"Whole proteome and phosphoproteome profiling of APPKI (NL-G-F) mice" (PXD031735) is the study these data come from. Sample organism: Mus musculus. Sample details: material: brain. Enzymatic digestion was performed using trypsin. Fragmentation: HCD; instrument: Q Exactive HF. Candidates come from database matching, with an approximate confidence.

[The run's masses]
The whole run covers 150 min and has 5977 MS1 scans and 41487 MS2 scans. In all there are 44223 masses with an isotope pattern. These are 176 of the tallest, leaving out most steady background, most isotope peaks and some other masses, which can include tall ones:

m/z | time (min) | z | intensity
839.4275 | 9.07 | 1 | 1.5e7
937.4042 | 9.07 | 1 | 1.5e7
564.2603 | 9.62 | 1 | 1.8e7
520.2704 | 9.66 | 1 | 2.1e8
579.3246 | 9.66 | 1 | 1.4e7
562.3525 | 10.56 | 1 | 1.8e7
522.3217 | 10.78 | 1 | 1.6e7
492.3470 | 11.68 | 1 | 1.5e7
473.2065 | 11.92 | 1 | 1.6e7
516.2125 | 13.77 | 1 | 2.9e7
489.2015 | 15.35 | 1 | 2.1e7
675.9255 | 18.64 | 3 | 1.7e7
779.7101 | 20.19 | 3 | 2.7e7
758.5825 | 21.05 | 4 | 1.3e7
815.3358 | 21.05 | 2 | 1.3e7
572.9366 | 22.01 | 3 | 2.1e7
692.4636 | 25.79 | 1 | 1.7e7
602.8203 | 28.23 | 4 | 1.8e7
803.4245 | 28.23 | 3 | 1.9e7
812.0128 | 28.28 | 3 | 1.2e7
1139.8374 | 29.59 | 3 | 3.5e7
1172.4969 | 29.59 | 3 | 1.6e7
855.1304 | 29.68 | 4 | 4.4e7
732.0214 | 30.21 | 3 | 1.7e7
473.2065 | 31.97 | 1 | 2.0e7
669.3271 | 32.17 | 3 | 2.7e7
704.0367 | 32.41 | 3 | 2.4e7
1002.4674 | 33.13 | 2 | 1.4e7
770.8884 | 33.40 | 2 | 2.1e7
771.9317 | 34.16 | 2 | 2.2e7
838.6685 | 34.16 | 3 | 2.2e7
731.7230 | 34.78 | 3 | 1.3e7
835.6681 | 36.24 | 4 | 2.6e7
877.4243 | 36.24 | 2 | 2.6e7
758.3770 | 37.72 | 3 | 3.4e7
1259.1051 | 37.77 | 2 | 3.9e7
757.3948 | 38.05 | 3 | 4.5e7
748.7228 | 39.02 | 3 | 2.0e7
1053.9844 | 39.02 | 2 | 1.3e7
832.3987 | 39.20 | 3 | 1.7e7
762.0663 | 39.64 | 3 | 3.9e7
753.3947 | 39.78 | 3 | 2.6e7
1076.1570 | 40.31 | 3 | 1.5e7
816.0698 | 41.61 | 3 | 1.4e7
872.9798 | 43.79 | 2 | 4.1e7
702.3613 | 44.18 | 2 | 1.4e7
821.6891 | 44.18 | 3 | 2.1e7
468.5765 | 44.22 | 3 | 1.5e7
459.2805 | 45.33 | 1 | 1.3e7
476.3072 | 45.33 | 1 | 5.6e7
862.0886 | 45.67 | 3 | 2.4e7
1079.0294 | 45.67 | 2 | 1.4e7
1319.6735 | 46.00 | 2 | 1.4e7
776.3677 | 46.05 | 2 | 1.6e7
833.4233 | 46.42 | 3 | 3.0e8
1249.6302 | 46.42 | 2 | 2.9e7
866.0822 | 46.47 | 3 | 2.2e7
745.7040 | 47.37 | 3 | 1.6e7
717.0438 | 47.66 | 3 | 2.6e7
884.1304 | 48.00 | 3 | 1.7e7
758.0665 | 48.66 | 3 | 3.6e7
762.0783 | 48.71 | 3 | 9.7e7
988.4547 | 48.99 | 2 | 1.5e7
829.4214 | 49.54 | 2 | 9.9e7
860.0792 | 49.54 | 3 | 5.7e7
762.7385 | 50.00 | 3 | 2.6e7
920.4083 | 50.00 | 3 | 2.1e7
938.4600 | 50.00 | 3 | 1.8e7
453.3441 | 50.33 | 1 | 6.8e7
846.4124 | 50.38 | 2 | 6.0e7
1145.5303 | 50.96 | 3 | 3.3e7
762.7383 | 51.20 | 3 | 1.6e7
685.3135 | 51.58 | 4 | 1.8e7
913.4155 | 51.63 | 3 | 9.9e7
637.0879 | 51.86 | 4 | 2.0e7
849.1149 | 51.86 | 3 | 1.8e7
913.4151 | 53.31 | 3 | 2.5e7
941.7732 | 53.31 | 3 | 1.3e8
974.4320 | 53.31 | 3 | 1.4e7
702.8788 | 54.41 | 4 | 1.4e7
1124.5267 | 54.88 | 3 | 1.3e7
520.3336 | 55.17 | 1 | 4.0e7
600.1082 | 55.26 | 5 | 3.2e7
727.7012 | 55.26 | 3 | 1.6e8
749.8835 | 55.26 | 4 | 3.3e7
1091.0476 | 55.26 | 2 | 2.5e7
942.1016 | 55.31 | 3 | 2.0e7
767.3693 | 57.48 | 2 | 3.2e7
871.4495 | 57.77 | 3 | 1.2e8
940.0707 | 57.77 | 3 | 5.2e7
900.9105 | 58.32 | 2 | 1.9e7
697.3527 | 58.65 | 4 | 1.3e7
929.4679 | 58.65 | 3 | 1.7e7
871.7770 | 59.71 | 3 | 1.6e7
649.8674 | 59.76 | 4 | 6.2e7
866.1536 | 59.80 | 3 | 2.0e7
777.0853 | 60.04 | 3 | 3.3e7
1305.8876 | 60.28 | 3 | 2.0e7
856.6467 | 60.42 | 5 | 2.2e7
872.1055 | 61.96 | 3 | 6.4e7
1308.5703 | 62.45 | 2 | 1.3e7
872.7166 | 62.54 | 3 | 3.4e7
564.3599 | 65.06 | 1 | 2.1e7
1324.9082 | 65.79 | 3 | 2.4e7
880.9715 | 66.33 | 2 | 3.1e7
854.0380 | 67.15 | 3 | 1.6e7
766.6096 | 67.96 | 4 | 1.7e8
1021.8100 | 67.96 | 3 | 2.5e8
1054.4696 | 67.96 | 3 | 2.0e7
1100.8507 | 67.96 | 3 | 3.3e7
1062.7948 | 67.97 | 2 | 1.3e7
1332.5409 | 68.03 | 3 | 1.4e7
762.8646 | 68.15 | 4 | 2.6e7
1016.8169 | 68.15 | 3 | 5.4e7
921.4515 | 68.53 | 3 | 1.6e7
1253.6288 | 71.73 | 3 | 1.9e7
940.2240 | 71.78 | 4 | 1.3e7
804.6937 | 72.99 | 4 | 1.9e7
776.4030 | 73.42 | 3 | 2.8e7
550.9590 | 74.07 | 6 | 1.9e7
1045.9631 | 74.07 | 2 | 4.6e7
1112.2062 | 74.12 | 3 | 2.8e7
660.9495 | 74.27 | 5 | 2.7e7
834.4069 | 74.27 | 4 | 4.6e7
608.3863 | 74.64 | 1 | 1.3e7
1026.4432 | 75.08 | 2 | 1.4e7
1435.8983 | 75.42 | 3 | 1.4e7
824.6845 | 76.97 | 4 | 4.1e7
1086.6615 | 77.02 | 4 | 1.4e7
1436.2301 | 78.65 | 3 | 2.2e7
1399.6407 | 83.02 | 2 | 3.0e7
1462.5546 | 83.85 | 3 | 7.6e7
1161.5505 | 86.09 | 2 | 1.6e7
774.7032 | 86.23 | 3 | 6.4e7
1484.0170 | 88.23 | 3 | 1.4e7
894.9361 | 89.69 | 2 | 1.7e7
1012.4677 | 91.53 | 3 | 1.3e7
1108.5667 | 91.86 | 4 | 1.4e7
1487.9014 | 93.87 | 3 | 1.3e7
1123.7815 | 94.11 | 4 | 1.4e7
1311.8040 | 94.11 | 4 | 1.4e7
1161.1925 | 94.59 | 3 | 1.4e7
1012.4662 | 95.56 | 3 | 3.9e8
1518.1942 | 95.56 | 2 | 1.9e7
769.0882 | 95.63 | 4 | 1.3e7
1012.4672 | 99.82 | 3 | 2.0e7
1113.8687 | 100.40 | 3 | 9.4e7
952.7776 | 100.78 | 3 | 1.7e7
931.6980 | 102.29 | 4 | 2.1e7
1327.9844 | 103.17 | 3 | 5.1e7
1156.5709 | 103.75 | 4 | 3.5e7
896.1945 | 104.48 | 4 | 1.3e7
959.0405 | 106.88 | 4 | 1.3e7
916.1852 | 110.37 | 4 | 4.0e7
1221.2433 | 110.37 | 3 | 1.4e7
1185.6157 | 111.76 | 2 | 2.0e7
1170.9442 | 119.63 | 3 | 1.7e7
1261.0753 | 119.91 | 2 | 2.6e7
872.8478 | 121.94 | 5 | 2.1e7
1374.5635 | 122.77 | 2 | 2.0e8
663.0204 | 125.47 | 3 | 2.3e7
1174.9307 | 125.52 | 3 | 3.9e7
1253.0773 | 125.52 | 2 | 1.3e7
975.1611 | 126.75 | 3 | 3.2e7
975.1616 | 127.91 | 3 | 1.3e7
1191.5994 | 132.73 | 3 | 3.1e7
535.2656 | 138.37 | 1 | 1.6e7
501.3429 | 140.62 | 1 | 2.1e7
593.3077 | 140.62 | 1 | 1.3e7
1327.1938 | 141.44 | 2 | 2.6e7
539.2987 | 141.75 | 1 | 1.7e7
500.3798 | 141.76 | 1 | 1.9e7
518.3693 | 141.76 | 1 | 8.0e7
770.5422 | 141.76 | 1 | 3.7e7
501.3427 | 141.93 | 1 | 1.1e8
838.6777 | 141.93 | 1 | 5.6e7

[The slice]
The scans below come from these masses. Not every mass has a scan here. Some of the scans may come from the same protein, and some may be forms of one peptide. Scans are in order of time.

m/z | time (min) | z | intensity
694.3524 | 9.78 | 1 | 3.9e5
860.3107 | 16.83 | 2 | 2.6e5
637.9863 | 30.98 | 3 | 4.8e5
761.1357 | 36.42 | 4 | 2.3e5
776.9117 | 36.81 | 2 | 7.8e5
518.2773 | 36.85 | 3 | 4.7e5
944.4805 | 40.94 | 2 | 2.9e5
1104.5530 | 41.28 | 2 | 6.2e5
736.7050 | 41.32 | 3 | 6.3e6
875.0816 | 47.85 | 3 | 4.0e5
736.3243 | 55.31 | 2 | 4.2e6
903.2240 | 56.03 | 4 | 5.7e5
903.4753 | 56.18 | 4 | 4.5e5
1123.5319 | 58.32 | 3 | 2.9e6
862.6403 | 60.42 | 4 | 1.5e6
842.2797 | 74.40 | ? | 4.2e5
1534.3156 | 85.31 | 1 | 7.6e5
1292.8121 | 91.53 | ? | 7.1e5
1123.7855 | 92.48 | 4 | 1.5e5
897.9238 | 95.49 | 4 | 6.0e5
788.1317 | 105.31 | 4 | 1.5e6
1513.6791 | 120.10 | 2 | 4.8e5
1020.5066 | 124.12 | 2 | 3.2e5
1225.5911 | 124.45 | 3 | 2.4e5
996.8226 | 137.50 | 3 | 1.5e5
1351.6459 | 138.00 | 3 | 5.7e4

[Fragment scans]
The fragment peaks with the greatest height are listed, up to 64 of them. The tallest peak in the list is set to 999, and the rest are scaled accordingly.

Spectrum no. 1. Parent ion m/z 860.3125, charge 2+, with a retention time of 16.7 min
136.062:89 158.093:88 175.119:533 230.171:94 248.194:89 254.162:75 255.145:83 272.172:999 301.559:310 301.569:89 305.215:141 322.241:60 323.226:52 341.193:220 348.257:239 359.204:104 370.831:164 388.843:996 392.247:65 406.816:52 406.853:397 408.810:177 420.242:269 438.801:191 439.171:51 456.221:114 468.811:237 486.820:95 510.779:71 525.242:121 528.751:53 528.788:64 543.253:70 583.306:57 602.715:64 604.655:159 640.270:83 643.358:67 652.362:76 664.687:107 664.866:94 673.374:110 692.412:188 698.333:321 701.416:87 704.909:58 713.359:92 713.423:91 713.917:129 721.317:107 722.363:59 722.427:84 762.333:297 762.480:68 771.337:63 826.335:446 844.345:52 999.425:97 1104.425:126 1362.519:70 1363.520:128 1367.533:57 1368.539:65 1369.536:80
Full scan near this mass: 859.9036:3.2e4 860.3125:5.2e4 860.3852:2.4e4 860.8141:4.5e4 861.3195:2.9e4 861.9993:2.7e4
Putative peptide: (tmtpro)-DYDGEDS(ph)DS(ph)PR, 0.98
Source protein: Serine/threonine-protein kinase MRCK alpha (Cdc42bpa, Q3UU96)
Labelled peaks: 158.093 [y1-NH3], 175.119 [y1], 254.162 [y2-H2O], 255.145 [y2-NH3], 272.172 [y2], 305.215 [intact tag], 341.193 [y3-H3PO4], 392.247 [a1], 420.242 [b1], 439.171 [y3], 456.221 [y4-H3PO4], 583.306 [b2], 698.333 [b3], 999.425 [b6]

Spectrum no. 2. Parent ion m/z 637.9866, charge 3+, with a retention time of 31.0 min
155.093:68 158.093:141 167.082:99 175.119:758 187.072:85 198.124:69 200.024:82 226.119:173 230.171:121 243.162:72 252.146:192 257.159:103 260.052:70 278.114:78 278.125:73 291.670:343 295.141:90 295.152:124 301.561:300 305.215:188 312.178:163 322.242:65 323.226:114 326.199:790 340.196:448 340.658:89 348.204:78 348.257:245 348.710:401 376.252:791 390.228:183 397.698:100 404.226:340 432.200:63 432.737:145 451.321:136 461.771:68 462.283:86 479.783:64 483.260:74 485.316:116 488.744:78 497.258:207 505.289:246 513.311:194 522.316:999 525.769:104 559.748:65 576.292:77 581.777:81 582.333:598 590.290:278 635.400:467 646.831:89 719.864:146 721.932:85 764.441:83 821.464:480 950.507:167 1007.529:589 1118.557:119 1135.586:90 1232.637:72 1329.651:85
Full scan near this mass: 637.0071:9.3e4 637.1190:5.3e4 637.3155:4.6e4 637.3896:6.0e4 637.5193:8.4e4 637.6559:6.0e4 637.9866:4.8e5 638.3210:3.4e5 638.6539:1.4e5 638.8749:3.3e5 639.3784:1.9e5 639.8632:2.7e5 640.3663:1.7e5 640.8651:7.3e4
Putative peptide: (tmtpro)-AHS(ph)PQGEGEIPLHR, 0.99
Source protein: SH3 and multiple ankyrin repeat domains protein 3 (Shank3, Q4ACU6)
Labelled peaks: 158.093 [y1-NH3], 175.119 [y1], 187.072 [internal GE], 198.124 [internal PQ-CO], 226.119 [internal PQ], 257.159 [b2 2+], 291.670 [b3-H3PO4 2+], 295.152 [y2-NH3], 305.215 [intact tag], 312.178 [y2], 340.196 [b4-H3PO4 2+], 340.658 [b3 2+], 348.204 [internal PLH], 348.257 [a1], 376.252 [b1], 404.226 [b5-H3PO4 2+], 432.737 [b6-H3PO4 2+], 485.316 [a2], 497.258 [b7-H3PO4 2+], 505.289 [y4-NH3], 513.311 [b2], 522.316 [y4], 525.769 [b8-H3PO4 2+], 582.333 [b3-H3PO4], 590.290 [b9-H3PO4 2+], 635.400 [y5], 646.831 [b10-H3PO4 2+], 719.864 [y13-H3PO4 2+], 764.441 [y6], 821.464 [y7], 950.507 [y8], 1007.529 [y9], 1118.557 [y10-NH3], 1135.586 [y10], 1232.637 [y11]

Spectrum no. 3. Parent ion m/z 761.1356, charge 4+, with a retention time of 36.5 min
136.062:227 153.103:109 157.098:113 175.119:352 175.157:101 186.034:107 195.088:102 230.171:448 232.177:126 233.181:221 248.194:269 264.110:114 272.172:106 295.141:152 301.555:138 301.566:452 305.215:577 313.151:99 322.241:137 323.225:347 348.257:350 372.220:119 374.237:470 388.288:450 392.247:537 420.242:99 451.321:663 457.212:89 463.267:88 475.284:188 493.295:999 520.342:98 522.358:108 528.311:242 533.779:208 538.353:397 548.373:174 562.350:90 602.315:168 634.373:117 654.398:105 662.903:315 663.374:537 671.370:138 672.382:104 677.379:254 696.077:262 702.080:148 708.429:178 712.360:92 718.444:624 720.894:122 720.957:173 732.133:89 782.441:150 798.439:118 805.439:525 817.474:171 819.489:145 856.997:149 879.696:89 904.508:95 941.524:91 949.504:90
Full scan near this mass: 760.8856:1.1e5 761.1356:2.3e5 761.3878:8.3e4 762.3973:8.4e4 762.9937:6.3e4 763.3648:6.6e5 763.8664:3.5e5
Putative peptide: (tmtpro)-STPSQVTSEEK(tmtpro)DGHS(ph)PM(ox)SK(tmtpro) via the M+1 peak, 0.80 / (tmtpro)-STPSQVTS(ph)EEK(tmtpro)DGHSPM(ox)SK(tmtpro) via the M+1 peak, 0.10 / (tmtpro)-STPSQVT(ph)SEEK(tmtpro)DGHSPM(ox)SK(tmtpro) via the M+1 peak, 0.05
The doubt is over which residue is modified.
Source protein: Microtubule-associated protein 1A (Map1a, Q9QYR6)
Labelled peaks (best match): 295.141 [internal PSQ-H2O], 305.215 [intact tag], 313.151 [internal PSQ], 392.247 [b1], 451.321 [y1], 475.284 [b2-H2O], 493.295 [b2], 520.342 [y2-H2O], 538.353 [y2], 562.350 [a3], 677.379 [b4], 718.444 [y4-CH4SO], 782.441 [y4], 805.439 [b5], 904.508 [b6], 949.504 [b12 2+]

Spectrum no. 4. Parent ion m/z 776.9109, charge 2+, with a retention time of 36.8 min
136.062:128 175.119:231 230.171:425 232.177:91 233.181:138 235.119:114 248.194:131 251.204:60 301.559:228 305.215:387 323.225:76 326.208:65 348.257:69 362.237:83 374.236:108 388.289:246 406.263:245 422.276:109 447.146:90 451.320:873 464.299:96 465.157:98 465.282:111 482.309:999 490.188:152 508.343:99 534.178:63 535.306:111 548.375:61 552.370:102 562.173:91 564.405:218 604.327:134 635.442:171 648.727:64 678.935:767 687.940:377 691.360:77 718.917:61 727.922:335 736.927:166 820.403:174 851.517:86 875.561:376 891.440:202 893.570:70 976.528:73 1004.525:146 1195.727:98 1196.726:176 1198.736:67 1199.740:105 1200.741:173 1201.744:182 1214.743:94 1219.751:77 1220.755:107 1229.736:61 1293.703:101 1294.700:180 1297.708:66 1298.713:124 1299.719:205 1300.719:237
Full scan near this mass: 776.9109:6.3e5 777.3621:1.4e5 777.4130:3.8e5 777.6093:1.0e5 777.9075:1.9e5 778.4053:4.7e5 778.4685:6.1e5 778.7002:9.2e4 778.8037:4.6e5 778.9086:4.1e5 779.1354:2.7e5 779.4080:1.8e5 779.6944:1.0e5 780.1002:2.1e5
Putative peptide: (tmtpro)-TES(ph)SEALK(tmtpro), 0.98
Source protein: Microtubule-associated protein 1A (Map1a, Q9QYR6)
Labelled peaks: 305.215 [intact tag], 374.236 [y4-NH3 2+], 406.263 [b1], 451.320 [y1], 535.306 [b2], 564.405 [y2], 604.327 [b3-H3PO4], 635.442 [y3], 691.360 [b4-H3PO4], 727.922 [p-H3PO4 2+], 820.403 [b5-H3PO4], 851.517 [y5], 891.440 [b6-H3PO4], 1004.525 [b7-H3PO4]

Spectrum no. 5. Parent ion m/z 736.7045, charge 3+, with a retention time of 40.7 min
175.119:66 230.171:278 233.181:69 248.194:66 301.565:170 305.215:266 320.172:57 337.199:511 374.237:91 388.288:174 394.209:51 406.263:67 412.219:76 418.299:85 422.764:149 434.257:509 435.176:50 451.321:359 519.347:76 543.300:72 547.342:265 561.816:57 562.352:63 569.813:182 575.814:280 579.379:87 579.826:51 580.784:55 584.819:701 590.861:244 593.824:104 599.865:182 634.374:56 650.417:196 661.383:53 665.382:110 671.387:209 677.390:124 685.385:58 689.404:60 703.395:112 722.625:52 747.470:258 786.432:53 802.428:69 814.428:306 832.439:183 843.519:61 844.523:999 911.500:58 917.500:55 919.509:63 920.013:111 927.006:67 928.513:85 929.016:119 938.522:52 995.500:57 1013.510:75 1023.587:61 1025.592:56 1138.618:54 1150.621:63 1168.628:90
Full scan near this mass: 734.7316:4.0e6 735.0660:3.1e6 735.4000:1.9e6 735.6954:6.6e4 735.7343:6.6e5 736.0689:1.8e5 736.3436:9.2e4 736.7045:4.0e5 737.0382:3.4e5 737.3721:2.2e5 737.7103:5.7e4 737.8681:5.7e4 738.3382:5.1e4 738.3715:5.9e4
Putative peptide: (tmtpro)-ELSS(ph)EPRT(ph)PPAQK(tmtpro), 0.95
Source protein: Microtubule-associated protein 1A (Map1a, Q9QYR6)
Labelled peaks: 305.215 [intact tag], 374.237 [y4 2+], 394.209 [internal PPAQ], 406.263 [a1], 422.764 [y5 2+], 434.257 [b1], 435.176 [internal PRT(ph)], 451.321 [y1], 519.347 [a2], 543.300 [b7-H3PO4 2+], 547.342 [b2], 562.352 [y2-NH3], 579.379 [y2], 590.861 [y8-H3PO4 2+], 634.374 [b3], 650.417 [y3], 703.395 [b4-H3PO4], 747.470 [y4], 832.439 [b5-H3PO4], 844.523 [y5]

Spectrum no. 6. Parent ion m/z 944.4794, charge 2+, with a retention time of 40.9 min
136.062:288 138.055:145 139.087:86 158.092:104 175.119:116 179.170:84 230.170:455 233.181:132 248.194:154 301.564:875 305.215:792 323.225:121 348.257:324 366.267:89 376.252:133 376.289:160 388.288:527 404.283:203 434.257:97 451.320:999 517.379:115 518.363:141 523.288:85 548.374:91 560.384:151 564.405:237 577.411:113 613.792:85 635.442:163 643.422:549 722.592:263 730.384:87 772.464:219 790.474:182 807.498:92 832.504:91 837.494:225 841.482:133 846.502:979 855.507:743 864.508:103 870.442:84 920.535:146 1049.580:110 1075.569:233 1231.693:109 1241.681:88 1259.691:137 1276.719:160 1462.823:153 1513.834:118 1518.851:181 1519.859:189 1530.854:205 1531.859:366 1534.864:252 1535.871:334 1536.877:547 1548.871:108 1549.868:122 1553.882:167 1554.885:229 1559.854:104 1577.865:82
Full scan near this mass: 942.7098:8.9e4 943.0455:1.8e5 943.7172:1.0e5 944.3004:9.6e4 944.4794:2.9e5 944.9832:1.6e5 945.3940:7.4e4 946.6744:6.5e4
Against scan 4, the neutral mass is about 335.14 Da heavier. Shared peaks include that scan's y1, y2 and y3. Shifted by that mass: that scan's b2 to 870.442 (b4 here).
Putative peptide: (tmtpro)-VRT(ph)ESS(ph)EALK(tmtpro), 0.70 / (tmtpro)-VRT(ph)ES(ph)SEALK(tmtpro), 0.30
The doubt is over which residue is modified.
Source protein: Microtubule-associated protein 1A (Map1a, Q9QYR6)
Labelled peaks (best match): 305.215 [intact tag], 376.289 [a1], 404.283 [b1], 451.320 [y1], 560.384 [b2], 564.405 [y2], 613.792 [b8-H3PO4 2+], 635.442 [y3], 643.422 [b3-H3PO4], 772.464 [b4-H3PO4], 870.442 [b4], 920.535 [y6-H3PO4], 1049.580 [y7-H3PO4]

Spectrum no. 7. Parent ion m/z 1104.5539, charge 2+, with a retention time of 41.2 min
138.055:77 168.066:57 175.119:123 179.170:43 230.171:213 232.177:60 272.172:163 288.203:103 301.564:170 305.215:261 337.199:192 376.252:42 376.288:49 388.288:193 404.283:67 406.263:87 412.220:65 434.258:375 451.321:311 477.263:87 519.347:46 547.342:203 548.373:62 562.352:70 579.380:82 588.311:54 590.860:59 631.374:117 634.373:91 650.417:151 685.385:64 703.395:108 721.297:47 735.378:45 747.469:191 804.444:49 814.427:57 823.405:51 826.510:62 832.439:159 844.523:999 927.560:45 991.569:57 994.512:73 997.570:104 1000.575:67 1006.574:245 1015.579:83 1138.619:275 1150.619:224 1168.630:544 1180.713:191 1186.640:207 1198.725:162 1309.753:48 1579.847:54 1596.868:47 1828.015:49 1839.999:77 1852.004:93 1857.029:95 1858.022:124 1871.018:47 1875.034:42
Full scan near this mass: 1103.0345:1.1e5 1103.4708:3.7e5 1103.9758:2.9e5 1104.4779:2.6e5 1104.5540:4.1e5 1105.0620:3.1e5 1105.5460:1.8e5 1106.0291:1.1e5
The same neutral mass as scan 5, in a different charge state. Recurring here: that scan's b1, b2, b3, y1, y2, y3, y4 and y5.
Putative peptide: (tmtpro)-ELSS(ph)EPRT(ph)PPAQK(tmtpro), 0.95
Source protein: Microtubule-associated protein 1A (Map1a, Q9QYR6)
Labelled peaks: 305.215 [intact tag], 406.263 [a1], 434.258 [b1], 451.321 [y1], 519.347 [a2], 547.342 [b2], 562.352 [y2-NH3], 579.380 [y2], 590.860 [y8-H3PO4 2+], 634.373 [b3], 650.417 [y3], 703.395 [b4-H3PO4], 747.469 [y4], 832.439 [b5-H3PO4], 844.523 [y5], 927.560 [y6-H3PO4], 1180.713 [y8-H3PO4], 1309.753 [y9-H3PO4]

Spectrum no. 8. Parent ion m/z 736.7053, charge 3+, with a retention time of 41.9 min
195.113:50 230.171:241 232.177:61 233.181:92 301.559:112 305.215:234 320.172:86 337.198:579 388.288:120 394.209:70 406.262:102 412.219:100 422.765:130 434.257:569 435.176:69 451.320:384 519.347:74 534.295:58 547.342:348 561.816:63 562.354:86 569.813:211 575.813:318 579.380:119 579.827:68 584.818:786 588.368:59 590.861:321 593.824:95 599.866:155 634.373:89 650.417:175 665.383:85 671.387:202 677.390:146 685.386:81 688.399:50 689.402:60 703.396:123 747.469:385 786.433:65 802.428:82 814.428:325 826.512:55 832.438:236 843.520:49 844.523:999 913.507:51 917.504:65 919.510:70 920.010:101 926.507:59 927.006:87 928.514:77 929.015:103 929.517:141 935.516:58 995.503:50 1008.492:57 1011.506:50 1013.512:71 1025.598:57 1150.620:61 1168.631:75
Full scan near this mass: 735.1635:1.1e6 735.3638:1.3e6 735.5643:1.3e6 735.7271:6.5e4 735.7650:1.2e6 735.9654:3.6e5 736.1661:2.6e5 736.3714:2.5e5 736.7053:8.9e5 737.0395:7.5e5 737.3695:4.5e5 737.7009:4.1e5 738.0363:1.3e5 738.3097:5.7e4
The same neutral mass as scan 7, at another charge. Shared peaks include scan 7's b1, b2, b3, y1, y2, y3, y4 and y5.
Putative peptide: (tmtpro)-ELSS(ph)EPRT(ph)PPAQK(tmtpro), 0.95
Source protein: Microtubule-associated protein 1A (Map1a, Q9QYR6)
Labelled peaks: 195.113 [internal PP], 305.215 [intact tag], 394.209 [internal PPAQ], 406.262 [a1], 422.765 [y5 2+], 434.257 [b1], 435.176 [internal PRT(ph)], 451.320 [y1], 519.347 [a2], 547.342 [b2], 562.354 [y2-NH3], 579.380 [y2], 590.861 [y8-H3PO4 2+], 634.373 [b3], 650.417 [y3], 703.396 [b4-H3PO4], 747.469 [y4], 832.438 [b5-H3PO4], 844.523 [y5]

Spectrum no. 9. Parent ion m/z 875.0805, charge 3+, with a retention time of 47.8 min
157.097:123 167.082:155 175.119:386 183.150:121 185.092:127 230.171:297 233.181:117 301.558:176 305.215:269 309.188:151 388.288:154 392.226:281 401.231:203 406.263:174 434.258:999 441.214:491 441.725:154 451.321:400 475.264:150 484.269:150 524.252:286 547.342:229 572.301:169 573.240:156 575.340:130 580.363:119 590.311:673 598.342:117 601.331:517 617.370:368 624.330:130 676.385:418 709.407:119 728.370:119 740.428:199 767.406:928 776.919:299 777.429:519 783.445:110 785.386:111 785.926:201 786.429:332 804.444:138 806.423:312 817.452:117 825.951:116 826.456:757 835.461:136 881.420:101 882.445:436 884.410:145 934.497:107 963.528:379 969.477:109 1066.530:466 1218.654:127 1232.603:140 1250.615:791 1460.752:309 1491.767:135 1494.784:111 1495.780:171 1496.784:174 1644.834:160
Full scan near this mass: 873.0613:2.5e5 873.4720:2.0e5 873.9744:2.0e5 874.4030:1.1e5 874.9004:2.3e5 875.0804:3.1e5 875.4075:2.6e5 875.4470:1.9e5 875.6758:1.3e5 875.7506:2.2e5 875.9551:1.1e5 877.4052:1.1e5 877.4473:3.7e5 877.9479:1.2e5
Putative peptide: (tmtpro)-SRS(ph)PS(ph)PSPLPSPSPGSGPSAGPR, 0.70 / (tmtpro)-S(ph)RSPS(ph)PSPLPSPSPGSGPSAGPR, 0.15
The doubt is over which residue is modified.
Source protein: SH3 and multiple ankyrin repeat domains protein 3 (Shank3, Q4ACU6)
Labelled peaks (best match): 175.119 [y1], 305.215 [intact tag], 309.188 [b3-H3PO4 2+], 441.214 [b5-H3PO4 2+], 441.725 [y10 2+], 573.240 [b7-H2O 2+], 617.370 [b3-H3PO4], 728.370 [y8], 785.386 [y9], 881.420 [b5-H3PO4], 882.445 [y10], 969.477 [y11], 1066.530 [y12], 1232.603 [y14-H2O], 1250.615 [y14], 1460.752 [y16], 1644.834 [y18]

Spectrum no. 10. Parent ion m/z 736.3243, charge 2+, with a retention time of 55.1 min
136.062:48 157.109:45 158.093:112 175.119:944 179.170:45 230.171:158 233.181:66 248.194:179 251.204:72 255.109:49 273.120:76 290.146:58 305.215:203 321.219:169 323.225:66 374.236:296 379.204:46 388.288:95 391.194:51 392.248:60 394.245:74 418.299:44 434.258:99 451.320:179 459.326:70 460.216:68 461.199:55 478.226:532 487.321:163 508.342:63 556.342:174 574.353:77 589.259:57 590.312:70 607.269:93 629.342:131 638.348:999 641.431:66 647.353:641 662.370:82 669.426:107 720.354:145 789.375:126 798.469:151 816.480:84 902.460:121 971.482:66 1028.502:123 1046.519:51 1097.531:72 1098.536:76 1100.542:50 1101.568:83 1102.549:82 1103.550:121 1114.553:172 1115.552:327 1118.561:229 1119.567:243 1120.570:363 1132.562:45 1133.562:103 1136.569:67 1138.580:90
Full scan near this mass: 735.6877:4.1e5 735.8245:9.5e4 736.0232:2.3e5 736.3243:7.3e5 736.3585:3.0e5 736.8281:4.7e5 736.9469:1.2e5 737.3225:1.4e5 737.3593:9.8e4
Putative peptide: (tmtpro)-S(ph)LS(ph)LESTDR, 0.85 / (tmtpro)-S(ph)LSLES(ph)TDR, 0.10
The doubt is over which residue is modified.
Source protein: Serine/threonine-protein kinase MRCK alpha (Cdc42bpa, Q3UU96)
Labelled peaks (best match): 157.109 [y1-H2O], 158.093 [y1-NH3], 175.119 [y1], 273.120 [y2-NH3], 290.146 [y2], 305.215 [intact tag], 391.194 [y3], 460.216 [y4-H2O], 461.199 [y4-NH3], 478.226 [y4], 487.321 [b2-H3PO4], 589.259 [y5-H2O], 607.269 [y5], 720.354 [y6], 789.375 [y7-H3PO4], 902.460 [y8-H3PO4]

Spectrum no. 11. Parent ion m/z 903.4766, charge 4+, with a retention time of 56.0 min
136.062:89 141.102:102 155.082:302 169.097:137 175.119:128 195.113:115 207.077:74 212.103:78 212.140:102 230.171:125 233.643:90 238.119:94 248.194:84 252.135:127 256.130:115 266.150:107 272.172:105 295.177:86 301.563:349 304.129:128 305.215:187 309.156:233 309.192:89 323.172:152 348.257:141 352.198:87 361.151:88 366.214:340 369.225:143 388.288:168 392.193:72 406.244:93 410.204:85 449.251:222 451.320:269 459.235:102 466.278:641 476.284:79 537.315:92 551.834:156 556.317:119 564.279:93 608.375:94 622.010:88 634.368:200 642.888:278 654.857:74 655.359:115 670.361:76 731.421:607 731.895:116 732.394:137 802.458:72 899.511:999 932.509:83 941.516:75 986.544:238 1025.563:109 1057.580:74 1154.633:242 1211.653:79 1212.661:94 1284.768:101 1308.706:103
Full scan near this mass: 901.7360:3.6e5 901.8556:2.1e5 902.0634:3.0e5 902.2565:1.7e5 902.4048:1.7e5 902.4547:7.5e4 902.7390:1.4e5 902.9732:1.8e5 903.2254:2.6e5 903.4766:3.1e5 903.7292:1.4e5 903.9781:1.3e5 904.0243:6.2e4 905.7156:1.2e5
Putative peptide: (tmtpro)-GGHNK(tmtpro)IS(ph)PSGPGGSGPAPGPGPASPAPPAPPPR via the M+2 peak, 0.95
Source protein: SH3 and multiple ankyrin repeat domains protein 3 (Shank3, Q4ACU6)
Labelled peaks: 141.102 [internal PA-CO], 155.082 [internal GP], 169.097 [internal PA], 175.119 [y1], 195.113 [internal PP], 212.103 [internal GPG], 233.643 [y4 2+], 238.119 [internal PAS-H2O], 252.135 [internal PGP], 256.130 [internal PAS], 266.150 [internal PAP], 272.172 [y2], 305.215 [intact tag], 309.156 [internal PGPG], 323.172 [internal GPAP], 352.198 [y3-NH3], 366.214 [y7 2+], 369.225 [y3], 410.204 [internal PGPAS], 449.251 [y4-NH3], 466.278 [y4], 537.315 [y5], 551.834 [b5 2+], 556.317 [b3], 608.375 [b6 2+], 634.368 [y6], 642.888 [b7-H3PO4 2+], 654.857 [y14 2+], 655.359 [y14 2+ isotope], 670.361 [b4], 731.421 [y7], 731.895 [y16 2+], 732.394 [y16 2+ isotope], 802.458 [y8], 899.511 [y9], 986.544 [y10], 1057.580 [y11], 1154.633 [y12], 1211.653 [y13], 1212.661 [y13 isotope], 1284.768 [b7-H3PO4], 1308.706 [y14]

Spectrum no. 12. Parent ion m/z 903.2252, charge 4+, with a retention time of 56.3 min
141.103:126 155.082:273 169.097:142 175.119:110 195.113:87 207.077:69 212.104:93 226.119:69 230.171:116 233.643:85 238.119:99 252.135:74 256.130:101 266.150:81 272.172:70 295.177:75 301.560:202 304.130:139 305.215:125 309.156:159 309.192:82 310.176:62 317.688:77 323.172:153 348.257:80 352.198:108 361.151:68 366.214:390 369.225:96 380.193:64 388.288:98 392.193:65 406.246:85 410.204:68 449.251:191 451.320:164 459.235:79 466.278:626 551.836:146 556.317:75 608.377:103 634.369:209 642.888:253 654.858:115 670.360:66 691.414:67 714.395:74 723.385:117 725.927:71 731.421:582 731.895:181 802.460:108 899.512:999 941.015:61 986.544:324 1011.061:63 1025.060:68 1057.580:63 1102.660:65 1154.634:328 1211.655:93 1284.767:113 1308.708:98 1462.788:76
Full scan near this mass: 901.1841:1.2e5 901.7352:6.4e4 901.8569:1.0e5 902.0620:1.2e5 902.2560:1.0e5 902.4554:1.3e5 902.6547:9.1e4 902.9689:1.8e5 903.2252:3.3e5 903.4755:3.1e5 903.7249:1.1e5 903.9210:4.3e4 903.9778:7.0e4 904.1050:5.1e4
Putative peptide: (tmtpro)-GGHNK(tmtpro)IS(ph)PSGPGGSGPAPGPGPASPAPPAPPPR via the M+1 peak, 0.98
Source protein: SH3 and multiple ankyrin repeat domains protein 3 (Shank3, Q4ACU6)
Labelled peaks: 141.103 [internal PA-CO], 155.082 [internal GP], 169.097 [internal PA], 175.119 [y1], 195.113 [internal PP], 212.104 [internal GPG], 226.119 [internal GPA], 233.643 [y4 2+], 238.119 [internal PAS-H2O], 252.135 [internal PGP], 256.130 [internal PAS], 266.150 [internal PAP], 272.172 [y2], 305.215 [intact tag], 309.156 [internal PGPG], 317.688 [y6 2+], 323.172 [internal GPAP], 352.198 [y3-NH3], 366.214 [y7 2+], 369.225 [y3], 410.204 [internal PGPAS], 449.251 [y4-NH3], 466.278 [y4], 551.836 [b5 2+], 556.317 [b3], 608.377 [b6 2+], 634.369 [y6], 642.888 [b7-H3PO4 2+], 654.858 [y14 2+], 670.360 [b4], 691.414 [b8-H3PO4 2+], 714.395 [y7-NH3], 723.385 [y16-NH3 2+], 731.421 [y7], 731.895 [y16 2+], 802.460 [y8], 899.512 [y9], 941.015 [b15-H3PO4 2+], 986.544 [y10], 1025.060 [b17-H3PO4 2+], 1057.580 [y11], 1102.660 [b5], 1154.634 [y12], 1211.655 [y13], 1284.767 [b7-H3PO4], 1308.708 [y14], 1462.788 [y16]

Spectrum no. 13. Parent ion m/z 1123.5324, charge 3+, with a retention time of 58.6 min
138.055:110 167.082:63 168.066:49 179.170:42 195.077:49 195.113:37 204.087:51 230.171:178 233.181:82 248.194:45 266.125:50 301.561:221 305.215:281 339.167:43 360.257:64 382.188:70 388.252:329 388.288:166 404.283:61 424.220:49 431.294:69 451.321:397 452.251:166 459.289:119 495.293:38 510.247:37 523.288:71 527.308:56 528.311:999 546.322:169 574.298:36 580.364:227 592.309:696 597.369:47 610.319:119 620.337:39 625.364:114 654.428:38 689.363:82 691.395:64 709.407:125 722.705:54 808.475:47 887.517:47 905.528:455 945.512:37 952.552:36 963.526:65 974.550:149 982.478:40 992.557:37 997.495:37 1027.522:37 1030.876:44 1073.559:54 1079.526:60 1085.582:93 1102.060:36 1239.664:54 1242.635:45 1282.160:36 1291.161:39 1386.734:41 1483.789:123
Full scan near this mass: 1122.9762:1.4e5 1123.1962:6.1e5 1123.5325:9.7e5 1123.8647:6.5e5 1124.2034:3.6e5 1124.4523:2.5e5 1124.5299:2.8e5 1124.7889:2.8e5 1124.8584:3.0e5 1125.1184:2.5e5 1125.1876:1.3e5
Putative peptide: (tmtpro)-M(ox)AS(ph)PPPSGPPSAAHTPFHQS(ph)PVEEK(tmtpro) via the M+1 peak, 0.70 / (tmtpro)-M(ox)ASPPPS(ph)GPPSAAHTPFHQS(ph)PVEEK(tmtpro) via the M+1 peak, 0.15 / (tmtpro)-M(ox)ASPPPSGPPSAAHT(ph)PFHQS(ph)PVEEK(tmtpro) via the M+1 peak, 0.10
The doubt is over which residue is modified.
Source protein: Microtubule-associated protein 1A (Map1a, Q9QYR6)
Labelled peaks (best match): 305.215 [intact tag], 339.167 [internal PPSG], 382.188 [internal PFH], 424.220 [internal PPSAA], 451.321 [y1], 452.251 [b1], 459.289 [b2-CH4SO], 495.293 [a2], 510.247 [internal PFHQ], 523.288 [b2], 580.364 [y2], 592.309 [b3-H3PO4], 620.337 [y8-H3PO4 2+], 689.363 [b4-H3PO4], 691.395 [y3-H2O], 709.407 [y3], 808.475 [y4], 887.517 [y5-H2O], 905.528 [y5], 974.550 [y6-H3PO4], 1027.522 [b8-H3PO4], 1239.664 [y8-H3PO4], 1386.734 [y9-H3PO4], 1483.789 [y10-H3PO4]

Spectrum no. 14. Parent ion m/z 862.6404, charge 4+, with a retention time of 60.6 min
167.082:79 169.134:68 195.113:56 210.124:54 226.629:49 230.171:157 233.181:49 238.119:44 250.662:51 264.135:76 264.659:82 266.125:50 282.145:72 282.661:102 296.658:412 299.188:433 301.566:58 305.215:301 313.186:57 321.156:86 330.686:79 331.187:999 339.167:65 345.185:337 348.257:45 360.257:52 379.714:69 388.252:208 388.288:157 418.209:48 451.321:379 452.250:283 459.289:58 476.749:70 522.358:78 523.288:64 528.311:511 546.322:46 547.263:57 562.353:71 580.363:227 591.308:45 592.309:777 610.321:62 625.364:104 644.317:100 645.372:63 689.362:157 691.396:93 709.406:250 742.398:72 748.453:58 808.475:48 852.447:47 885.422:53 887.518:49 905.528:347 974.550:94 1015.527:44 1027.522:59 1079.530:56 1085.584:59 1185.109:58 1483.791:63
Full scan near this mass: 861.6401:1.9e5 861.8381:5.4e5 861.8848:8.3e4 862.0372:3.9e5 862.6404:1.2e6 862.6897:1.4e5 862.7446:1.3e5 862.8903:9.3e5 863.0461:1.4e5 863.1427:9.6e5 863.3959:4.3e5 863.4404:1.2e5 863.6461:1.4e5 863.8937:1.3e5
Putative peptide: (tmtpro)-M(ox)AS(ph)PPPSGPPSAAHT(ph)PFHQS(ph)PVEEK(tmtpro), 0.80 / (tmtpro)-M(ox)AS(ph)PPPSGPPS(ph)AAHTPFHQS(ph)PVEEK(tmtpro), 0.10
The doubt is over which residue is modified.
Source protein: Microtubule-associated protein 1A (Map1a, Q9QYR6)
Labelled peaks (best match): 264.135 [internal PPS-H2O], 282.145 [internal PPS], 305.215 [intact tag], 339.167 [internal PPSG], 451.321 [y1], 452.250 [b1], 459.289 [b2-CH4SO], 523.288 [b2], 562.353 [y2-H2O], 580.363 [y2], 592.309 [b3-H3PO4], 689.362 [b4-H3PO4], 691.396 [y3-H2O], 709.406 [y3], 742.398 [y10-H3PO4 2+], 808.475 [y4], 887.518 [y5-H2O], 905.528 [y5], 974.550 [y6-H3PO4], 1027.522 [b8-H3PO4], 1483.791 [y10-H3PO4]

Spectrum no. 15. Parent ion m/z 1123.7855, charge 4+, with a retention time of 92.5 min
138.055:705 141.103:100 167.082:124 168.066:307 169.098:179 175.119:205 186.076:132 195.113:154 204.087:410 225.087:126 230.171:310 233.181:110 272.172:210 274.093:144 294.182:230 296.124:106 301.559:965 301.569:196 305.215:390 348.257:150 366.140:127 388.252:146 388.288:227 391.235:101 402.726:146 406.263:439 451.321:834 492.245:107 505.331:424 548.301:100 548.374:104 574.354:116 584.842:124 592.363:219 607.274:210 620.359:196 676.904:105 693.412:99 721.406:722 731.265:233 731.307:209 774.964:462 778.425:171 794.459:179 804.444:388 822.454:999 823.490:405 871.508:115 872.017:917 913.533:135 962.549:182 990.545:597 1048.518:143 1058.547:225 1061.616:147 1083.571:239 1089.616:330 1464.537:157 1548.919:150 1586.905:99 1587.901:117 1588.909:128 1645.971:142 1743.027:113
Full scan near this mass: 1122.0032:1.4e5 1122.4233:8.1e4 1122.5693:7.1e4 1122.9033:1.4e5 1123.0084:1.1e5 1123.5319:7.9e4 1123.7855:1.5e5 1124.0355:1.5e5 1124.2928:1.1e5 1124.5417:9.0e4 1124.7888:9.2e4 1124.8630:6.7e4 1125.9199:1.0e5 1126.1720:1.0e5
Putative peptide: (tmtpro)-TVSETPAVPPVS(ph)EDEDDDDDAT(ph)PPPVIAPRPEHTK(tmtpro), 0.90
Source protein: non-specific serine/threonine protein kinase (Pak1, G5E884)
Labelled peaks: 141.103 [internal PA-CO], 169.098 [internal PA], 195.113 [internal PP], 294.182 [internal VPP], 305.215 [intact tag], 391.235 [internal PPPV], 406.263 [b1], 451.321 [y1], 505.331 [b2], 574.354 [b3-H2O], 584.842 [y7 2+], 592.363 [b3], 620.359 [y8 2+], 676.904 [y9 2+], 693.412 [a4], 721.406 [b4], 774.964 [y11 2+], 794.459 [a5], 804.444 [b5-H2O], 822.454 [b5], 823.490 [y12 2+], 872.017 [y13 2+], 913.533 [y14-H3PO4 2+], 962.549 [a7], 990.545 [b7], 1061.616 [a8], 1089.616 [b8], 1548.919 [y11], 1645.971 [y12], 1743.027 [y13]

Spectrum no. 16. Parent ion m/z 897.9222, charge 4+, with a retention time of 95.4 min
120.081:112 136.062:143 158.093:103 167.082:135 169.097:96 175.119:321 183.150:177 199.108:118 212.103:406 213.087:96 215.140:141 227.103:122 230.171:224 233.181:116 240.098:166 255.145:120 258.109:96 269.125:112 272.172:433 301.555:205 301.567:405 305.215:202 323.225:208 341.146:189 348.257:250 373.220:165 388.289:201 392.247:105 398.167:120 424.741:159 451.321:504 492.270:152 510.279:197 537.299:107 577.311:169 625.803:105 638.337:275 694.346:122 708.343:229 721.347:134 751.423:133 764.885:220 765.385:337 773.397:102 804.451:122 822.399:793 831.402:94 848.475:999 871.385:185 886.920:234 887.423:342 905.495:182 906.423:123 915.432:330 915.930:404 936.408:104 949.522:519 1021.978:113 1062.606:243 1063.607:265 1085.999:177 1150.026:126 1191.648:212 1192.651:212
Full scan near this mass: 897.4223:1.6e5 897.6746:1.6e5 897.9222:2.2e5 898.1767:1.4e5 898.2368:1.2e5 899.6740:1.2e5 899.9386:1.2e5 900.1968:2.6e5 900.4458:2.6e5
Putative peptide: (tmtpro)-YS(ph)EERESTFLDEGPNEQEITPLQHTPR via the M+2 peak, 0.75 / (tmtpro)-YSEERES(ph)TFLDEGPNEQEITPLQHTPR via the M+2 peak, 0.15 / (tmtpro)-YSEEREST(ph)FLDEGPNEQEITPLQHTPR via the M+2 peak, 0.10
The doubt is over which residue is modified.
Source protein: Microtubule-associated protein 1A (Map1a, Q9QYR6)
Labelled peaks (best match): 120.081 [immonium F], 158.093 [y1-NH3], 175.119 [y1], 199.108 [internal TP], 212.103 [internal PN], 215.140 [internal IT], 240.098 [internal EQ-H2O], 255.145 [y2-NH3], 258.109 [internal EQ], 269.125 [internal GPN], 272.172 [y2], 305.215 [intact tag], 341.146 [internal PNE], 373.220 [y3], 398.167 [internal EGPN], 424.741 [y7 2+], 492.270 [y4-H2O], 510.279 [y4], 537.299 [b2-H3PO4], 577.311 [internal PLQHT], 638.337 [y5], 708.343 [b9-H3PO4 2+], 751.423 [y6], 764.885 [b10-H3PO4 2+], 765.385 [b10-H3PO4 2+ isotope], 822.399 [b11-H3PO4 2+], 848.475 [y7], 871.385 [b11 2+], 886.920 [b12-H3PO4 2+], 887.423 [b12-H3PO4 2+ isotope], 915.432 [b13-H3PO4 2+], 915.930 [b13-H3PO4 2+ isotope], 949.522 [y8], 1062.606 [y9], 1063.607 [y9 isotope], 1191.648 [y10], 1192.651 [y10 isotope]

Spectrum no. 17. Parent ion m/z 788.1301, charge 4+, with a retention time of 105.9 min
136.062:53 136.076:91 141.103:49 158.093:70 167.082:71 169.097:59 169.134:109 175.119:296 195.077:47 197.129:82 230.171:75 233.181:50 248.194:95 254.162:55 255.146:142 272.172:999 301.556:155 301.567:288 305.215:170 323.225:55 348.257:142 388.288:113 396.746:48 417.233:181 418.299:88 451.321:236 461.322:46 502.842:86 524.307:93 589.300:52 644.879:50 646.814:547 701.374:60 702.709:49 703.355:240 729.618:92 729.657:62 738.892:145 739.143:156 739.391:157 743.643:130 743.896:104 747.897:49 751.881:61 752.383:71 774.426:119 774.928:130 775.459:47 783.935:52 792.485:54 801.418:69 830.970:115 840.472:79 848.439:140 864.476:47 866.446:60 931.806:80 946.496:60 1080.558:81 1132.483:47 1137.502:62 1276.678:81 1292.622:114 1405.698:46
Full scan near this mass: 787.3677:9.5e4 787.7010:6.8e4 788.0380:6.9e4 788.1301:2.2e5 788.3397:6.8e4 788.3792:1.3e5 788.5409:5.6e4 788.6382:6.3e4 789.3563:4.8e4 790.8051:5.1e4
Putative peptide: no confident match

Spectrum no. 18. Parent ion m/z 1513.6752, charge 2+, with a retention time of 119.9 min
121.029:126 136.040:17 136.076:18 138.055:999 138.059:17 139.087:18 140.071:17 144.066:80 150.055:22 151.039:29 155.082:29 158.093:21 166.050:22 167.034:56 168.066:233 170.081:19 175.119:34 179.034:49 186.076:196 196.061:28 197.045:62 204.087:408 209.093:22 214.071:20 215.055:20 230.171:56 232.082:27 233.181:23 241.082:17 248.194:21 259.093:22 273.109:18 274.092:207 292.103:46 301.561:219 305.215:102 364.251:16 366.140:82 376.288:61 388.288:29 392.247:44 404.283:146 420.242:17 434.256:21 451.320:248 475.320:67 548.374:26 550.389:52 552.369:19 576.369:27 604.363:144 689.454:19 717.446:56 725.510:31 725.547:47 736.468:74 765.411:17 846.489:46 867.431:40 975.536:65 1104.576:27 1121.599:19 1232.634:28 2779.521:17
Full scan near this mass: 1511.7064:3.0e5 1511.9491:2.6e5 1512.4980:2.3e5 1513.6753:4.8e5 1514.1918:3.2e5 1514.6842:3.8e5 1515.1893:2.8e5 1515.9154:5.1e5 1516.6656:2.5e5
Putative peptide: (tmtpro)-VAELEEEQS(ph)QGSSSYS(ph)DWVK(tmtpro), 0.15 / (tmtpro)-VAELEEEQS(ph)QGSSS(ph)YSDWVK(tmtpro), 0.10 / (tmtpro)-VAELEEEQSQGSS(ph)SYS(ph)DWVK(tmtpro), 0.10 / (tmtpro)-VAELEEEQSQGS(ph)SSYS(ph)DWVK(tmtpro), 0.10
The doubt is over which residue is modified.
Source protein: Microtubule-associated protein 1A (Map1a, Q9QYR6), if the peptide is right
Labelled peaks (best match): 136.076 [immonium Y], 305.215 [intact tag], 376.288 [a1], 404.283 [b1], 451.320 [y1], 475.320 [b2], 550.389 [y2], 576.369 [a3], 604.363 [b3], 689.454 [a4], 717.446 [b4], 736.468 [y3], 846.489 [b5], 975.536 [b6], 1104.576 [b7], 1232.634 [b8]

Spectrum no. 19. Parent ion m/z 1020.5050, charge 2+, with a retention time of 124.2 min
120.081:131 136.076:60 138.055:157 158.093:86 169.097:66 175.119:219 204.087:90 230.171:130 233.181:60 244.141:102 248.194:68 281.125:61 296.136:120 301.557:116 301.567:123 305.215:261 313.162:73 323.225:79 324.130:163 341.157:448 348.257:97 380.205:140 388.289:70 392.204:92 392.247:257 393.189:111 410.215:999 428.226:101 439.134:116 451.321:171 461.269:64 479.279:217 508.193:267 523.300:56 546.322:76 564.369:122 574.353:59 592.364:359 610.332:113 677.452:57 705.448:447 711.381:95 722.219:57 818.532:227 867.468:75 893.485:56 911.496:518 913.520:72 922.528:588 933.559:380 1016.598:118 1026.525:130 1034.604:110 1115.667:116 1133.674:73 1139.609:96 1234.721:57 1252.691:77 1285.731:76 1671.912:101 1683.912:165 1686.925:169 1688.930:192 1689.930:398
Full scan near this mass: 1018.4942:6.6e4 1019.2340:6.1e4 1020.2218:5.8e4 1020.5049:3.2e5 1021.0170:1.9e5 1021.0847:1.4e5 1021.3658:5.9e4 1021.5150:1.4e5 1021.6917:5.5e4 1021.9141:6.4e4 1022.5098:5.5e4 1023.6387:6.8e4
Putative peptide: (tmtpro)-SSLLLDTVTS(ph)IPSS(ph)R, 0.65 / (tmtpro)-SSLLLDTVTSIPS(ph)S(ph)R, 0.25
The doubt is over which residue is modified.
Source protein: Microtubule-associated protein 1A (Map1a, Q9QYR6)
Labelled peaks (best match): 158.093 [y1-NH3], 175.119 [y1], 244.141 [y2-H3PO4], 305.215 [intact tag], 392.247 [b1], 428.226 [y4-H3PO4], 461.269 [b2-H2O], 479.279 [b2], 508.193 [y4-H2O], 564.369 [a3], 574.353 [b3-H2O], 592.364 [b3], 677.452 [a4], 705.448 [b4], 818.532 [b5], 933.559 [b6], 1016.598 [b7-H2O], 1034.604 [b7], 1115.667 [b8-H2O], 1133.674 [b8], 1234.721 [b9]

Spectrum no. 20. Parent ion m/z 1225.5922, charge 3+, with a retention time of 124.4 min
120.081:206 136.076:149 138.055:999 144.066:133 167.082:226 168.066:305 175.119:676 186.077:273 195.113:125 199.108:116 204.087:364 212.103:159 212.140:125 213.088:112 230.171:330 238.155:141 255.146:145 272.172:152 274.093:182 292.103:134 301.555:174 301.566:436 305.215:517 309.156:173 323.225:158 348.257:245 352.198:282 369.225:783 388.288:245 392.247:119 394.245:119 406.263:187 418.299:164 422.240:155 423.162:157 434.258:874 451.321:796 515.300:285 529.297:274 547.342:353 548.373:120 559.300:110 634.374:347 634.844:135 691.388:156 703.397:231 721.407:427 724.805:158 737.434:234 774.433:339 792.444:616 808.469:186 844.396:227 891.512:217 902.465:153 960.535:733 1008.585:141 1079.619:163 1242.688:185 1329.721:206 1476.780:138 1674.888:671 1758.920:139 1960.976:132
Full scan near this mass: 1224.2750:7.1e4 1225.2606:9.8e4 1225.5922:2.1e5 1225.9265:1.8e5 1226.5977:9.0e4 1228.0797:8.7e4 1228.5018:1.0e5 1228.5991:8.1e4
Putative peptide: (tmtpro)-ELSSAVS(ph)PPNLHSDT(ph)PTFSYASLAGPTIPPR via the M+1 peak, 0.70 / (tmtpro)-ELSSAVS(ph)PPNLHS(ph)DTPTFSYASLAGPTIPPR via the M+1 peak, 0.25
The doubt is over which residue is modified.
Source protein: Microtubule-associated protein 1A (Map1a, Q9QYR6)
Labelled peaks (best match): 120.081 [immonium F], 136.076 [immonium Y], 175.119 [y1], 195.113 [internal PP], 199.108 [internal PT], 212.103 [internal PN], 255.146 [y2-NH3], 272.172 [y2], 305.215 [intact tag], 309.156 [internal PPN], 352.198 [y3-NH3], 369.225 [y3], 406.263 [a1], 422.240 [internal PPNL], 434.258 [b1], 547.342 [b2], 559.300 [internal PPNLH], 634.374 [b3], 703.397 [b4-H2O], 721.407 [b4], 737.434 [y7], 774.433 [b5-H2O], 792.444 [b5], 808.469 [y8], 891.512 [b6], 960.535 [b7-H3PO4], 1008.585 [y10], 1079.619 [y11], 1242.688 [y12], 1329.721 [y13], 1476.780 [y14], 1674.888 [y16]

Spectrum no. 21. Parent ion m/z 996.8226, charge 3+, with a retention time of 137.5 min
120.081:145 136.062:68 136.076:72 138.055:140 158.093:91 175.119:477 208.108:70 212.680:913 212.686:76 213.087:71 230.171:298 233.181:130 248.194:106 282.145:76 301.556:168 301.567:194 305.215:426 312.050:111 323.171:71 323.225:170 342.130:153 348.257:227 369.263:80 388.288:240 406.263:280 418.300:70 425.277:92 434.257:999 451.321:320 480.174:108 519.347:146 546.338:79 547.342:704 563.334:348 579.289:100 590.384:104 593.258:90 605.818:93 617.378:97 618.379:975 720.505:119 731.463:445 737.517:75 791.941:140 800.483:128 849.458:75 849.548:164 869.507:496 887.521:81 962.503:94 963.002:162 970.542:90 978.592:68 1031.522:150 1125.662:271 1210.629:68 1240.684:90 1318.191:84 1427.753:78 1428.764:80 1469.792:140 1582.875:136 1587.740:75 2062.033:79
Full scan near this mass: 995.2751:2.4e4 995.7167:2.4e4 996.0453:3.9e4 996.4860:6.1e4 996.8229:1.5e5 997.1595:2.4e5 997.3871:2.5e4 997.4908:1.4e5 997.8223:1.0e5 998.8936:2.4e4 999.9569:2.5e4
Putative peptide: (tmtpro)-ELALS(ph)S(ph)PEDLTQDFEELK(tmtpro)R, 0.99
Source protein: Microtubule-associated protein 1A (Map1a, Q9QYR6)
Labelled peaks: 120.081 [immonium F], 158.093 [y1-NH3], 175.119 [y1], 305.215 [intact tag], 342.130 [internal PED], 406.263 [a1], 425.277 [y4 2+], 434.257 [b1], 519.347 [a2], 547.342 [b2], 563.334 [y6 2+], 590.384 [a3], 618.379 [b3], 720.505 [y3], 731.463 [b4], 791.941 [y10 2+], 800.483 [b5-H3PO4], 849.458 [y11 2+], 849.548 [y4], 962.503 [y13 2+], 963.002 [y13 2+ isotope], 978.592 [y5], 1125.662 [y6], 1240.684 [y7], 1469.792 [y9], 1582.875 [y10]

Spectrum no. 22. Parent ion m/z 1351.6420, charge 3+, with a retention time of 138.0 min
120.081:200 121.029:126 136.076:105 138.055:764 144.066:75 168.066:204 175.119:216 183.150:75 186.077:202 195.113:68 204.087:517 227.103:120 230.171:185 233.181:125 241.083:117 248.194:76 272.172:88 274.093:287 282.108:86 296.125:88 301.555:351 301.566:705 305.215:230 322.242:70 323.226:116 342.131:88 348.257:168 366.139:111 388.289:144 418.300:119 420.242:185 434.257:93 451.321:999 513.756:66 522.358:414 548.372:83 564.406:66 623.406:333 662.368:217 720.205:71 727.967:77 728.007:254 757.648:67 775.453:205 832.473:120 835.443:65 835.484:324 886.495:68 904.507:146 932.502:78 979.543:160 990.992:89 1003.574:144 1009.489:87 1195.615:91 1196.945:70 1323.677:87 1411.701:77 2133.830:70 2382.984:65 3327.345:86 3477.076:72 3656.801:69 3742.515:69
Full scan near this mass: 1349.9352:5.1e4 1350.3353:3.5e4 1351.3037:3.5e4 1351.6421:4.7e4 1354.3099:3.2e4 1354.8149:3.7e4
Putative peptide: (tmtpro)-DELLGFTDQSFS(ph)PEDAESLSVLSVVS(ph)PDTAK(tmtpro) via the M+1 peak, 0.35 / (tmtpro)-DELLGFTDQSFSPEDAESLSVLS(ph)VVS(ph)PDTAK(tmtpro) via the M+1 peak, 0.25 / (tmtpro)-DELLGFTDQS(ph)FSPEDAESLSVLSVVS(ph)PDTAK(tmtpro) via the M+1 peak, 0.10 / (tmtpro)-DELLGFTDQSFSPEDAESLS(ph)VLSVVS(ph)PDTAK(tmtpro) via the M+1 peak, 0.10
The doubt is over which residue is modified.
Source protein: Microtubule-associated protein 1A (Map1a, Q9QYR6), if the peptide is right
Labelled peaks (best match): 120.081 [immonium F], 305.215 [intact tag], 342.131 [internal PED], 420.242 [b1], 451.321 [y1], 522.358 [y2], 623.406 [y3], 662.368 [b3], 775.453 [b4], 832.473 [b5], 835.484 [y5], 904.507 [y6-H3PO4], 979.543 [b6], 1003.574 [y7-H3PO4], 1195.615 [b8], 1323.677 [b9]

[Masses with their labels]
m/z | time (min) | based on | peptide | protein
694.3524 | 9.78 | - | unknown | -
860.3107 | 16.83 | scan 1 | (tmtpro)-DYDGEDS(ph)DS(ph)PR | Cdc42bpa
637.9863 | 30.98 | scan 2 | (tmtpro)-AHS(ph)PQGEGEIPLHR | Shank3
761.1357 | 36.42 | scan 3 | (tmtpro)-STPSQVTSEEK(tmtpro)DGHS(ph)PM(ox)SK(tmtpro) via the M+1 peak (site uncertain) | Map1a
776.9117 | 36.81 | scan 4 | (tmtpro)-TES(ph)SEALK(tmtpro) | Map1a
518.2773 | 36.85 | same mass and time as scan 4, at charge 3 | (tmtpro)-TES(ph)SEALK(tmtpro) | Map1a
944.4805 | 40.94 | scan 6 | (tmtpro)-VRT(ph)ESS(ph)EALK(tmtpro) (site uncertain) | Map1a
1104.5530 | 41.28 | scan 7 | (tmtpro)-ELSS(ph)EPRT(ph)PPAQK(tmtpro) | Map1a
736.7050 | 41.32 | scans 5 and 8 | (tmtpro)-ELSS(ph)EPRT(ph)PPAQK(tmtpro) | Map1a
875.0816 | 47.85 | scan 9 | (tmtpro)-SRS(ph)PS(ph)PSPLPSPSPGSGPSAGPR (site uncertain) | Shank3
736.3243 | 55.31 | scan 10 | (tmtpro)-S(ph)LS(ph)LESTDR (site uncertain) | Cdc42bpa
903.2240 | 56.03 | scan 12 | (tmtpro)-GGHNK(tmtpro)IS(ph)PSGPGGSGPAPGPGPASPAPPAPPPR via the M+1 peak | Shank3
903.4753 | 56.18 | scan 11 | (tmtpro)-GGHNK(tmtpro)IS(ph)PSGPGGSGPAPGPGPASPAPPAPPPR via the M+2 peak | Shank3
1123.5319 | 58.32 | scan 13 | (tmtpro)-M(ox)AS(ph)PPPSGPPSAAHTPFHQS(ph)PVEEK(tmtpro) via the M+1 peak (site uncertain) | Map1a
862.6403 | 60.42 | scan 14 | (tmtpro)-M(ox)AS(ph)PPPSGPPSAAHT(ph)PFHQS(ph)PVEEK(tmtpro) (site uncertain) | Map1a
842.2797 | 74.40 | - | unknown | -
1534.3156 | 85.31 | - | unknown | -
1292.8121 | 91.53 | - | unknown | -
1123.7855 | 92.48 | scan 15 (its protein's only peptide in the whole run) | (tmtpro)-TVSETPAVPPVS(ph)EDEDDDDDAT(ph)PPPVIAPRPEHTK(tmtpro) | Pak1 (rests on one peptide)
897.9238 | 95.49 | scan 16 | (tmtpro)-YS(ph)EERESTFLDEGPNEQEITPLQHTPR via the M+2 peak (site uncertain) | Map1a
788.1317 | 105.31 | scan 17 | unknown | -
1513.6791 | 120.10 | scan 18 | (tmtpro)-VAELEEEQS(ph)QGSSSYS(ph)DWVK(tmtpro) (only a guess) | Map1a, if the peptide is right
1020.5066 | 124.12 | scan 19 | (tmtpro)-SSLLLDTVTS(ph)IPSS(ph)R (site uncertain) | Map1a
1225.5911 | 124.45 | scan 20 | (tmtpro)-ELSSAVS(ph)PPNLHSDT(ph)PTFSYASLAGPTIPPR via the M+1 peak (site uncertain) | Map1a
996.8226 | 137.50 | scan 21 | (tmtpro)-ELALS(ph)S(ph)PEDLTQDFEELK(tmtpro)R | Map1a
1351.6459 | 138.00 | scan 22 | (tmtpro)-DELLGFTDQSFS(ph)PEDAESLSVLSVVS(ph)PDTAK(tmtpro) via the M+1 peak (only a guess) | Map1a, if the peptide is right

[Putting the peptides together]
- Scans 1 and 10: 2 peptides of Serine/threonine-protein kinase MRCK alpha (Cdc42bpa, Q3UU96). These scans cover residues 1672-1682 and 1706-1714 of its 1719 residues.
- Scans 2, 9, 11 and 12: 3 peptides of SH3 and multiple ankyrin repeat domains protein 3 (Shank3, Q4ACU6). These scans cover residues 428-460, 480-493 and 1634-1656 of its 1730 residues.
- Scans 3, 4, 5, 6, 7, 8, 13, 14, 16, 19, 20 and 21: 9 peptides of Microtubule-associated protein 1A (Map1a, Q9QYR6). These scans cover residues 380-389, 497-509, 522-540, 864-878, 989-1013, 1693-1719, 1987-2017 and 2623-2641 of its 2776 residues. Scans 18 and 22 may belong here too.